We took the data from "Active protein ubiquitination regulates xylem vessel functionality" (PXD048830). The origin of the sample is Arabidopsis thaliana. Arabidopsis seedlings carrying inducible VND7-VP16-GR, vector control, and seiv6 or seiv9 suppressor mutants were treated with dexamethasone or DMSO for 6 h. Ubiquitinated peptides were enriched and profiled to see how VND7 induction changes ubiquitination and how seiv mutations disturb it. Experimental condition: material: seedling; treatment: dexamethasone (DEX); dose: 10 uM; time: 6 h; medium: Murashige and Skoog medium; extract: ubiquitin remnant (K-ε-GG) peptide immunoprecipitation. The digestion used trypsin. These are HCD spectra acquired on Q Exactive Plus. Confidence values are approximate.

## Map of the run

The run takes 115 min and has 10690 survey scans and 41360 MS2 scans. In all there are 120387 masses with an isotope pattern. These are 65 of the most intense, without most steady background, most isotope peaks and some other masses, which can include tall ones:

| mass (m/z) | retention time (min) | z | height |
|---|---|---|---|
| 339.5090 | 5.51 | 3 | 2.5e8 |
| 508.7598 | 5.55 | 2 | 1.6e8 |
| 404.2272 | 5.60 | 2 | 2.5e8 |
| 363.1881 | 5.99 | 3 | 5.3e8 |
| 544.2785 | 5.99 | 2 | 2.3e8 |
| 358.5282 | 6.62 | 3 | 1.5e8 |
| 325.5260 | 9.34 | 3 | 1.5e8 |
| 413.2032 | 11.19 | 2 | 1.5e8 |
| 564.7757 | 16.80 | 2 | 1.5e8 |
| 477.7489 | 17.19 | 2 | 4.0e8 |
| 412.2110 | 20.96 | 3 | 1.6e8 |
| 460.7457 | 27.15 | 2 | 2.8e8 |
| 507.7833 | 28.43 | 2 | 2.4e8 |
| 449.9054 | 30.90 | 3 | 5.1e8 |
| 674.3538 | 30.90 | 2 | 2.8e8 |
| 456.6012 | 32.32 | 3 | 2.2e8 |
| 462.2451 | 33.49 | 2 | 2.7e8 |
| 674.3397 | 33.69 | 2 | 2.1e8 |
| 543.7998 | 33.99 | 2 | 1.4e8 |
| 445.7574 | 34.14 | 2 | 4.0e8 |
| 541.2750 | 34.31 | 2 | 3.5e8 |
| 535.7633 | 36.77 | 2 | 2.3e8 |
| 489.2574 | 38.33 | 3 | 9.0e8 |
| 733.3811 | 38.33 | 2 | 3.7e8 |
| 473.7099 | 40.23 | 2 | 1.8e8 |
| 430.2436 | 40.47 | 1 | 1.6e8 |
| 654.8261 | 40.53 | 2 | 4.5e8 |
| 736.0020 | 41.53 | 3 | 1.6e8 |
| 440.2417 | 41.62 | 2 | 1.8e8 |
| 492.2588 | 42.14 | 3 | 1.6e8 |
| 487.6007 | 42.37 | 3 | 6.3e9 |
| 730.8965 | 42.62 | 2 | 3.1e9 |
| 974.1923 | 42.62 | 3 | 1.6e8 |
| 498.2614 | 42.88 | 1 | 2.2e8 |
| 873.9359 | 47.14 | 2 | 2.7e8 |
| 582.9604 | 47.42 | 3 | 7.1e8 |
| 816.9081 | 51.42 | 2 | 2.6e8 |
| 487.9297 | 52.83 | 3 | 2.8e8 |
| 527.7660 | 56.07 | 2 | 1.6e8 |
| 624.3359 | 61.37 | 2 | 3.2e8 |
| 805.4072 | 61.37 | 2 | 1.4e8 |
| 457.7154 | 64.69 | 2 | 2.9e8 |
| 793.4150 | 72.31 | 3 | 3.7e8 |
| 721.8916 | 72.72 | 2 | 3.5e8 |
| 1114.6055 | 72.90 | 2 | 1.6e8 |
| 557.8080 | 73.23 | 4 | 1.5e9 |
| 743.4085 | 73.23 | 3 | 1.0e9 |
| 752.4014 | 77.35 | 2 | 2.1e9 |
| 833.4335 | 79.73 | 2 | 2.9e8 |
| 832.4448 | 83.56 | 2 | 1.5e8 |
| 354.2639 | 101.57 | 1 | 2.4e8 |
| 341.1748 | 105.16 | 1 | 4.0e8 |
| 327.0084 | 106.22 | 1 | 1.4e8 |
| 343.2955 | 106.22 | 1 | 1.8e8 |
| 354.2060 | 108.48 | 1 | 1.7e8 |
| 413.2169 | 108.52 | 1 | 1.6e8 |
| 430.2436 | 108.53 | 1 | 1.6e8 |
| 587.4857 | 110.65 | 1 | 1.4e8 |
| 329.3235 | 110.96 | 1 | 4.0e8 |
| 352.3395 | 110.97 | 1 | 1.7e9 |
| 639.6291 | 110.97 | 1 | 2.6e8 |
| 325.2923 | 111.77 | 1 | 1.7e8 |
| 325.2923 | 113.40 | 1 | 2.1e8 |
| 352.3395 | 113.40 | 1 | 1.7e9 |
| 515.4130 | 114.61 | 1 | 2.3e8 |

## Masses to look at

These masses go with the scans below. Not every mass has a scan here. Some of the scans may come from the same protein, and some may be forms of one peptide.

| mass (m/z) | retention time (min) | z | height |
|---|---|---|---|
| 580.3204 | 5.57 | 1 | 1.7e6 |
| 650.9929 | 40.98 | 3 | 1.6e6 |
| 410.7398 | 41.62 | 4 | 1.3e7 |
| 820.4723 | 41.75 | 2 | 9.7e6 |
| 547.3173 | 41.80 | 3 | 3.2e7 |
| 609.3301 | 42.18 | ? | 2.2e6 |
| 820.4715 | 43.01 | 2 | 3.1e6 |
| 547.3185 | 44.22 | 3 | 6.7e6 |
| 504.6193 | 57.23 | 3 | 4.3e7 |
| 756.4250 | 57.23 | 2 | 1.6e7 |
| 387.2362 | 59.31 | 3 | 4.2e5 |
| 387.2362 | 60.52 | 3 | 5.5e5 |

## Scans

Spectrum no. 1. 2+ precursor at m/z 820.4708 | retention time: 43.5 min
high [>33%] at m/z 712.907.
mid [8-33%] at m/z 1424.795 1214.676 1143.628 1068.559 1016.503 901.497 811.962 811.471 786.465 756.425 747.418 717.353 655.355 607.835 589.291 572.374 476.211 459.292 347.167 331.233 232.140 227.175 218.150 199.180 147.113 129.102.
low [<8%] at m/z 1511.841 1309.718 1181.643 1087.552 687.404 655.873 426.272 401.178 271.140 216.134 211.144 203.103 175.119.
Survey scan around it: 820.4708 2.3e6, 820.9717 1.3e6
Peaks accounted for: y1 +K (147.11), y2 +A (218.15), y3 +L (331.23), y5 +GA (459.29), y6 +I (572.37), y7 +D (687.40), y8 +V (786.47), y9 +D (901.50), y10 +K[+114.0429] (1143.63), y11 +A (1214.68), y11(2+) (607.84), y13 +PI (1424.80), y13(2+) (712.91), y14 +S (1511.84), y14(2+) (756.43), b2 +KS (216.13), b4 +PI (426.27), b9 (1068.56), b10 +I (1181.64), b12 +GA (1309.72), b12(2+) (655.36), b14(2+) +LA (747.42), y1-H2O (129.10), y12-NH3(2+) (655.87), precursor-H2O(2+) (811.47), precursor-NH3(2+) (811.96), int. PI (211.14)
Peptide: KSPIAK[+114.0429]DVDIGALAK
Probability correct: 0.99
Other possibilities: none close
From: Cell division control protein 48 homolog A (CDC48A, P54609)

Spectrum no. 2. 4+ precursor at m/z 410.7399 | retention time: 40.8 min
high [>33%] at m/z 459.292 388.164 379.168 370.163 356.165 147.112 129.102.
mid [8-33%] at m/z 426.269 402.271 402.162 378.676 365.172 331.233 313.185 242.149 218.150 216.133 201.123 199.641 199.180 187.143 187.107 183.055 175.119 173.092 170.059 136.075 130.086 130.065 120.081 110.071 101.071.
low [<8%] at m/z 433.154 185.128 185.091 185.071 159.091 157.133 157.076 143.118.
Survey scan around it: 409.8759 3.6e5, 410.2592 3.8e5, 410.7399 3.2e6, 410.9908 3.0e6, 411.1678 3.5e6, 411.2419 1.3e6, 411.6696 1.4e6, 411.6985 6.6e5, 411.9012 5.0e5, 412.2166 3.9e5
The same neutral mass as scan 1, in a different charge state, but 3 min earlier. Recurring here: that scan's b2, b4, y1, y2, y3 and y5.
Peaks accounted for: y1 +K (147.11), y2 +A (218.15), y3 +L (331.23), y4 +A (402.27), y5 +G (459.29), b2 +KS (216.13), b3 +P (313.19), b4 +I (426.27), y1-H2O (129.10), y1-NH3 (130.09), y2-NH3 (201.12), int. IGA (242.15)
Peptide: KSPIAK[+114.0429]DVDIGALAK
Probability correct: 0.90
Other possibilities: K[+114.0429]SPIAKDVDIGALAK, probability 0.05
The site of the modification is ambiguous.
From: Cell division control protein 48 homolog A (CDC48A, P54609)

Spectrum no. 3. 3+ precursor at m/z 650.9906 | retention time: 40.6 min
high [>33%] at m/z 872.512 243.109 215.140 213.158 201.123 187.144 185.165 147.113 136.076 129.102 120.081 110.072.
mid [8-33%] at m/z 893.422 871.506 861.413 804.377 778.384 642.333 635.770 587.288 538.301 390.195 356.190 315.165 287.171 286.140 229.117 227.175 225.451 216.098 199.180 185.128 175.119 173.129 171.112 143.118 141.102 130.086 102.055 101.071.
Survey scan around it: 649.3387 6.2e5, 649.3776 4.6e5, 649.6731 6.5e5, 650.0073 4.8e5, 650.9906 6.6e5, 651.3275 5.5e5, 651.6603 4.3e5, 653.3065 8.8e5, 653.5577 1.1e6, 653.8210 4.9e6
Peaks accounted for: y1 +K (147.11), y6 (778.38), y10(2+) (635.77), b2 +VL (213.16), y1-H2O (129.10), y1-NH3 (130.09), y13-NH3(2+) (804.38), a2 (185.17), Imm-Q (101.07), Imm-E (102.06)
Peptide: VLNQLLTEM[+15.9949]DGM[+15.9949]NAK[+114.0429]K
Probability correct: 0.90
Other possibilities: none close
From: Cell division control protein 48 homolog A (CDC48A, P54609) (or a close relative)

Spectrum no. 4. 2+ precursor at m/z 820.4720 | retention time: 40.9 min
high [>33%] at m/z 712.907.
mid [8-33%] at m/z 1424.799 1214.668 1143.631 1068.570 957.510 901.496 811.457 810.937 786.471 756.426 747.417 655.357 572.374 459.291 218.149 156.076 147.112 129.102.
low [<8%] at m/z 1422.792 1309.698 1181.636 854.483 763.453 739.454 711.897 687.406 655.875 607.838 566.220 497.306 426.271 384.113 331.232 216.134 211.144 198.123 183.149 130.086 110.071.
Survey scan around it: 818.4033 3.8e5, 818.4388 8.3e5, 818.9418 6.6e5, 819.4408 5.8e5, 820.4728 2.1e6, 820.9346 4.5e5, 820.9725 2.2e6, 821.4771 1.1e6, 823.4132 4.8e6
The same neutral mass as scan 2, in a different charge state and at about the same time. The peaks in common include that scan's b2, b4, y1, y2, y3 and y5.
Peaks accounted for: y1 +K (147.11), y2 +A (218.15), y3 +L (331.23), y5 +GA (459.29), y6 +I (572.37), y7 +D (687.41), y8 +V (786.47), y9 +D (901.50), y10 +K[+114.0429] (1143.63), y11 +A (1214.67), y11(2+) (607.84), y13 +PI (1424.80), y13(2+) (712.91), y14(2+) +S (756.43), b2 +KS (216.13), b4 +PI (426.27), b5 +A (497.31), b9 (1068.57), b10 +I (1181.64), b12 +GA (1309.70), b12(2+) (655.36), b13 +L (1422.79), b13(2+) (711.90), b14(2+) +A (747.42), y1-H2O (129.10), y1-NH3 (130.09), y12-NH3(2+) (655.88), b2-H2O (198.12), precursor-H2O(2+) (811.46), int. PI-CO (183.15), int. PI (211.14)
Peptide: KSPIAK[+114.0429]DVDIGALAK
Probability correct: 0.99
Other possibilities: none close
From: Cell division control protein 48 homolog A (CDC48A, P54609)

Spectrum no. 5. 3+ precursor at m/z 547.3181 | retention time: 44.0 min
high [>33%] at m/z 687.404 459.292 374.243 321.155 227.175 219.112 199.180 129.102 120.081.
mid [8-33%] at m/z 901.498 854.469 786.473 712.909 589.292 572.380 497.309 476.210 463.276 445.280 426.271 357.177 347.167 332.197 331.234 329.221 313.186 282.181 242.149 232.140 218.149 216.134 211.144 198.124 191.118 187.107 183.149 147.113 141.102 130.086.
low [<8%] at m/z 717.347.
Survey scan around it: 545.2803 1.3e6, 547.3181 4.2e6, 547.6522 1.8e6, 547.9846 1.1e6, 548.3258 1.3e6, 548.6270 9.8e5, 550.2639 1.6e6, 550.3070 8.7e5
Same neutral mass as scan 2, at another charge, but 3 min later. Shared peaks include scan 2's b2, b3, b4, y1, y2, y3 and y5.
Peaks accounted for: y1 +K (147.11), y2 +A (218.15), y3 +L (331.23), y5 +GA (459.29), y6 +I (572.38), y7 +D (687.40), y8 +V (786.47), y9 +D (901.50), y13(2+) (712.91), b2 +KS (216.13), b3 +P (313.19), b4 +I (426.27), b5 +A (497.31), b7 +K[+114.0429]D (854.47), y1-H2O (129.10), y1-NH3 (130.09), b2-H2O (198.12), int. IGA (242.15), int. PIA (282.18), int. DIGA (357.18)
Peptide: KSPIAK[+114.0429]DVDIGALAK
Probability correct: 0.99
Other possibilities: none close
From: Cell division control protein 48 homolog A (CDC48A, P54609)

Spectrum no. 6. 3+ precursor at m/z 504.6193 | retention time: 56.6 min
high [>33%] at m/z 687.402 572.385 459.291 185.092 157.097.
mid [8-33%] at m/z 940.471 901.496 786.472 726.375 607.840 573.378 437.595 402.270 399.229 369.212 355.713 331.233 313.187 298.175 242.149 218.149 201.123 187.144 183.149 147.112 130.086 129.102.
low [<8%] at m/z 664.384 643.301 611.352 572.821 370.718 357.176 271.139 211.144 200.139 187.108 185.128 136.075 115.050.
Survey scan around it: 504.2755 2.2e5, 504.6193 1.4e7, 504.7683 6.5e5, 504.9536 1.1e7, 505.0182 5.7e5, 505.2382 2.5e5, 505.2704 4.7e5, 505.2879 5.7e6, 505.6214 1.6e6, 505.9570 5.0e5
Against scan 1, the neutral mass is about 128.09 Da lighter. Shared peaks include scan 1's y1, y2, y3, y5, y7, y8, y9 and y11(2+). Shifted by that mass: that scan's b4 to 298.18 (b3 here), b9 to 940.47 (b8 here).
Peaks accounted for: y1 +K (147.11), y2 +A (218.15), y3 +L (331.23), y4 +A (402.27), y5 +G (459.29), y7 +DI (687.40), y8 +V (786.47), y9 +D (901.50), y11(2+) +AK[+114.0429] (607.84), y12(2+) +I (664.38), b2 +SP (185.09), b3 +I (298.18), b4 +A (369.21), b5 +K[+114.0429] (611.35), b6 +D (726.38), b8 +VD (940.47), y1-H2O (129.10), y1-NH3 (130.09), y2-H2O (200.14), y2-NH3 (201.12), a2 (157.10), int. PI-CO (183.15), int. IA (185.13), int. PI (211.14), int. IGA (242.15), int. GALA (313.19), int. DIGA (357.18)
Peptide: SPIAK[+114.0429]DVDIGALAK
Probability correct: 0.99
Other possibilities: none close
From: Cell division control protein 48 homolog A (CDC48A, P54609)

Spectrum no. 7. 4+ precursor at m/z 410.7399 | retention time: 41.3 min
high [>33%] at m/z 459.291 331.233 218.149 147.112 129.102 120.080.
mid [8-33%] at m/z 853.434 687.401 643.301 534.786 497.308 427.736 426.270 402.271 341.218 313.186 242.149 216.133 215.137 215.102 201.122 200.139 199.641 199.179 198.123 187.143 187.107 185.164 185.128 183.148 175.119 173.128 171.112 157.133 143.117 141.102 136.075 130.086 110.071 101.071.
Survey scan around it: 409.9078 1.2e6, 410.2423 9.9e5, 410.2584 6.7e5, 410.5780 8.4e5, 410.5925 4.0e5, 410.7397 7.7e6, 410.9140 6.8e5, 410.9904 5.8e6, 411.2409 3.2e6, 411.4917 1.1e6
Same precursor as scan 2. Recurring here: scan 2's b2, b3, b4, y1, y2, y3, y4 and y5.
Peaks accounted for: y1 +K (147.11), y2 +A (218.15), y3 +L (331.23), y4 +A (402.27), y5 +G (459.29), y7 +DI (687.40), b2 +KS (216.13), b3 +P (313.19), b4 +I (426.27), b5 +A (497.31), b7(2+) +K[+114.0429]D (427.74), b9(2+) +VD (534.79), y1-H2O (129.10), y1-NH3 (130.09), y2-H2O (200.14), y2-NH3 (201.12), b2-H2O (198.12), int. IG-CO (143.12), int. IA-CO (157.13), int. IG (171.11), int. IA (185.13), int. DV-CO (187.11), int. DV (215.10), int. IGA (242.15)
Peptide: KSPIAK[+114.0429]DVDIGALAK
Probability correct: 0.99
Other possibilities: none close
From: Cell division control protein 48 homolog A (CDC48A, P54609)

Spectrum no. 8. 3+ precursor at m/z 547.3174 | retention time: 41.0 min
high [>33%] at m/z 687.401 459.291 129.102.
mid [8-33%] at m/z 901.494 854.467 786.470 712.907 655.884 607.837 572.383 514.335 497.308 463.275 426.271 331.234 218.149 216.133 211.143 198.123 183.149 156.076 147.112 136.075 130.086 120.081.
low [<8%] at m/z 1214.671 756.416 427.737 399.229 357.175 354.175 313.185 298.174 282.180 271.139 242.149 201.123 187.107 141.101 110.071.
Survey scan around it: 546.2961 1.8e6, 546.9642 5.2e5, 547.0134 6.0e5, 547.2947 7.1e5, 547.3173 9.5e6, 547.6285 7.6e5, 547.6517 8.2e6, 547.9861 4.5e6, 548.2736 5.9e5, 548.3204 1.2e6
The same neutral mass as scan 2, at another charge and at about the same time. The peaks in common include scan 2's b2, b3, b4, y1, y2, y3 and y5.
Peaks accounted for: y1 +K (147.11), y2 +A (218.15), y3 +L (331.23), y5 +GA (459.29), y6 +I (572.38), y7 +D (687.40), y8 +V (786.47), y9 +D (901.49), y11 +AK[+114.0429] (1214.67), y11(2+) (607.84), y13(2+) +PI (712.91), y14(2+) +S (756.42), b2 +KS (216.13), b3 +P (313.19), b4 +I (426.27), b5 +A (497.31), b7 +K[+114.0429]D (854.47), b7(2+) (427.74), y1-H2O (129.10), y1-NH3 (130.09), y2-NH3 (201.12), b2-H2O (198.12), int. PI-CO (183.15), int. PI (211.14), int. IGA (242.15), int. PIA (282.18), int. SPI (298.17), int. DIGA (357.18)
Peptide: KSPIAK[+114.0429]DVDIGALAK
Probability correct: 0.99
Other possibilities: none close
From: Cell division control protein 48 homolog A (CDC48A, P54609)

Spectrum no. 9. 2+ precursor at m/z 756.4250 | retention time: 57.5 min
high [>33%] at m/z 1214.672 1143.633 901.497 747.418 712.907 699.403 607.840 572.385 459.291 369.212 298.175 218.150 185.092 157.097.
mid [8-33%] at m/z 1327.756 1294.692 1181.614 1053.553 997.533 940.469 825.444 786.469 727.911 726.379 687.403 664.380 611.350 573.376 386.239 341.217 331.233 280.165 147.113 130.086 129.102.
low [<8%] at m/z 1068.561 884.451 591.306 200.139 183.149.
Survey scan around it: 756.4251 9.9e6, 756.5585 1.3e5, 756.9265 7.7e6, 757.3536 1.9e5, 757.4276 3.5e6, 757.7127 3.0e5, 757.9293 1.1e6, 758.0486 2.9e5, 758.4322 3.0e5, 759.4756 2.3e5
The same neutral mass as scan 6, at another charge. Shared peaks include scan 6's y2, y3, y5, y7, y8, y9, y11(2+) and y12(2+).
Peaks accounted for: y1 +K (147.11), y2 +A (218.15), y3 +L (331.23), y5 +GA (459.29), y7 +DI (687.40), y8 +V (786.47), y9 +D (901.50), y10 +K[+114.0429] (1143.63), y11 +A (1214.67), y11(2+) (607.84), y12 +I (1327.76), y12(2+) (664.38), y13(2+) +P (712.91), b2 +SP (185.09), b3 +I (298.18), b4 +A (369.21), b5 +K[+114.0429] (611.35), b6 +D (726.38), b7 +V (825.44), b8 +D (940.47), b9 +I (1053.55), b11 +GA (1181.61), b11(2+) (591.31), b12 +L (1294.69), y1-H2O (129.10), y1-NH3 (130.09), y2-H2O (200.14), b3-H2O (280.17), a2 (157.10), a4 (341.22), precursor-H2O(2+) (747.42)
Peptide: SPIAK[+114.0429]DVDIGALAK
Probability correct: 0.99
Other possibilities: none close
From: Cell division control protein 48 homolog A (CDC48A, P54609)

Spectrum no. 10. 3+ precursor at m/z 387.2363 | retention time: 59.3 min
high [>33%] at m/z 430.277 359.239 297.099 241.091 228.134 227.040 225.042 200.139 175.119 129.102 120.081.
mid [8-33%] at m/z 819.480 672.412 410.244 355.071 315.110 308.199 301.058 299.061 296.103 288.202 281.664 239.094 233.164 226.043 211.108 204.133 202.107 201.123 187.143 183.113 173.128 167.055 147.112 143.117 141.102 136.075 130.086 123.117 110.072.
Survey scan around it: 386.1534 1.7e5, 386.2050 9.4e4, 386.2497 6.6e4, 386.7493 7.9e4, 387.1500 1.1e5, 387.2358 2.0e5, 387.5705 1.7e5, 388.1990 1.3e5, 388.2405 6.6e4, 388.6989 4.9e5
Peaks accounted for: y1 +R (175.12), y2 +L (288.20), y3 +A (359.24), y4 +A (430.28), y5 +K[+114.0429] (672.41), y6 +F (819.48), y6(2+) (410.24), b2 +LN (228.13), b2-NH3 (211.11), a2 (200.14), Imm-F (120.08)
Peptide: LNIFK[+114.0429]AALR
Probability correct: 0.99
Other possibilities: none close
From: Cell division control protein 48 homolog A (CDC48A, P54609)

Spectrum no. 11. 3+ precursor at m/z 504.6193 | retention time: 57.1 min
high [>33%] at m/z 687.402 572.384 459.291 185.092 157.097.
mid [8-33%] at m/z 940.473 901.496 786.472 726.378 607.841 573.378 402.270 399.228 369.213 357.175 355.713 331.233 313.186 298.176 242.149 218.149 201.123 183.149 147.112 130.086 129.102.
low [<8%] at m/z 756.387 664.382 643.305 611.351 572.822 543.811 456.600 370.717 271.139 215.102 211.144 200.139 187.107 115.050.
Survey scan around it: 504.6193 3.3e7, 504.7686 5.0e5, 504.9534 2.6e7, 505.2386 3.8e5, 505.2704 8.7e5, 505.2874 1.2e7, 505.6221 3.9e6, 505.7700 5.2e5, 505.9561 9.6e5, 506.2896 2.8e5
Same precursor as scan 6. Recurring here: scan 6's y3, y4, y5, y7, y8, y9, y11(2+) and y12(2+).
Peaks accounted for: y1 +K (147.11), y2 +A (218.15), y3 +L (331.23), y4 +A (402.27), y5 +G (459.29), y7 +DI (687.40), y8 +V (786.47), y9 +D (901.50), y11(2+) +AK[+114.0429] (607.84), y12(2+) +I (664.38), b2 +SP (185.09), b3 +I (298.18), b4 +A (369.21), b5 +K[+114.0429] (611.35), b6 +D (726.38), b8 +VD (940.47), y1-H2O (129.10), y1-NH3 (130.09), y2-H2O (200.14), y2-NH3 (201.12), a2 (157.10), int. PI-CO (183.15), int. DV-CO (187.11), int. PI (211.14), int. DV (215.10), int. IGA (242.15), int. GALA (313.19), int. DIGA (357.18)
Peptide: SPIAK[+114.0429]DVDIGALAK
Probability correct: 0.99
Other possibilities: none close
From: Cell division control protein 48 homolog A (CDC48A, P54609)

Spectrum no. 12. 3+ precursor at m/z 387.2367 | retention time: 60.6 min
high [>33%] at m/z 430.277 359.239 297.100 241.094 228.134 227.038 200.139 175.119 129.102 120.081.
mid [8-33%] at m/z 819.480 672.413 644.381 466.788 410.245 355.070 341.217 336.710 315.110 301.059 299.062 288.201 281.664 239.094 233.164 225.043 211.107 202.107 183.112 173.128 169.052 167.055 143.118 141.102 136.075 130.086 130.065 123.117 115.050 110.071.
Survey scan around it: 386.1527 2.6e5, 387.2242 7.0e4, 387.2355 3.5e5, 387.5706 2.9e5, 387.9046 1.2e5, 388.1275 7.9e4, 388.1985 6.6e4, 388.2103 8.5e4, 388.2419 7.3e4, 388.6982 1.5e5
Same precursor as scan 10. Recurring here: scan 10's b2, y1, y2, y3, y4, y5, y6 and y6(2+).
Peaks accounted for: y1 +R (175.12), y2 +L (288.20), y3 +A (359.24), y4 +A (430.28), y5 +K[+114.0429] (672.41), y5(2+) (336.71), y6 +F (819.48), y6(2+) (410.25), y7(2+) +I (466.79), b2 +LN (228.13), b3 +I (341.22), b2-NH3 (211.11), a2 (200.14), Imm-F (120.08)
Peptide: LNIFK[+114.0429]AALR
Probability correct: 0.99
Other possibilities: none close
From: Cell division control protein 48 homolog A (CDC48A, P54609)

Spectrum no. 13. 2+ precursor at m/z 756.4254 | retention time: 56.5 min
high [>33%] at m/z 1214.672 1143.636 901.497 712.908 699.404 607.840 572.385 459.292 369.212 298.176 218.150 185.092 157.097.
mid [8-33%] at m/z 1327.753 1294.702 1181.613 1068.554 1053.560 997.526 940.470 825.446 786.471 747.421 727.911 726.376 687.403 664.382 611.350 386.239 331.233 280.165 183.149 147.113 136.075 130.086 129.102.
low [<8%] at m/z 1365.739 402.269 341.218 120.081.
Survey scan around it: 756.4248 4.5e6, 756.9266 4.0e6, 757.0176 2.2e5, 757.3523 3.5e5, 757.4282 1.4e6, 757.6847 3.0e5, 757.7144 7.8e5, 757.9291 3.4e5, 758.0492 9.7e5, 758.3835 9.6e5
The same neutral mass as scan 6, at another charge and at about the same time. Shared peaks include scan 6's y3, y4, y5, y7, y8, y9, y11(2+) and y12(2+).
Peaks accounted for: y1 +K (147.11), y2 +A (218.15), y3 +L (331.23), y4 +A (402.27), y5 +G (459.29), y7 +DI (687.40), y8 +V (786.47), y9 +D (901.50), y10 +K[+114.0429] (1143.64), y11 +A (1214.67), y11(2+) (607.84), y12 +I (1327.75), y12(2+) (664.38), y13(2+) +P (712.91), b2 +SP (185.09), b3 +I (298.18), b4 +A (369.21), b5 +K[+114.0429] (611.35), b6 +D (726.38), b7 +V (825.45), b8 +D (940.47), b9 +I (1053.56), b11 +GA (1181.61), b12 +L (1294.70), b13 +A (1365.74), y1-H2O (129.10), y1-NH3 (130.09), b3-H2O (280.17), a2 (157.10), a4 (341.22), precursor-H2O(2+) (747.42)
Peptide: SPIAK[+114.0429]DVDIGALAK
Probability correct: 0.99
Other possibilities: none close
From: Cell division control protein 48 homolog A (CDC48A, P54609)

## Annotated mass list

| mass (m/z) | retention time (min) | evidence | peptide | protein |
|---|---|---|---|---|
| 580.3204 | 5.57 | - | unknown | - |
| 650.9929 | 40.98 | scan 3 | VLNQLLTEM[+15.9949]DGM[+15.9949]NAK[+114.0429]K | CDC48A (or a close relative) |
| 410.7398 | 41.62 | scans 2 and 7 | KSPIAK[+114.0429]DVDIGALAK | CDC48A |
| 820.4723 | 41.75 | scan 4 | KSPIAK[+114.0429]DVDIGALAK | CDC48A |
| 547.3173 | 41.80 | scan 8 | KSPIAK[+114.0429]DVDIGALAK | CDC48A |
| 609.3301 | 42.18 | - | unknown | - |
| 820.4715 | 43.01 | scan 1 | KSPIAK[+114.0429]DVDIGALAK | CDC48A |
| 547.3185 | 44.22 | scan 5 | KSPIAK[+114.0429]DVDIGALAK | CDC48A |
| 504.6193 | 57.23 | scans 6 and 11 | SPIAK[+114.0429]DVDIGALAK | CDC48A |
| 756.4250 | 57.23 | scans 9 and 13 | SPIAK[+114.0429]DVDIGALAK | CDC48A |
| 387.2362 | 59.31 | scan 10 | LNIFK[+114.0429]AALR | CDC48A |
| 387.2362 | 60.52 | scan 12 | LNIFK[+114.0429]AALR | CDC48A |

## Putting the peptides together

- Scans 1, 2, 3, 4, 5, 6, 7, 8, 9, 10, 11, 12 and 13: 4 peptides of Cell division control protein 48 homolog A (CDC48A, P54609). These scans cover residues 604-619 and 658-681 of its 809 residues. 1 of the peptides could also come from a close relative.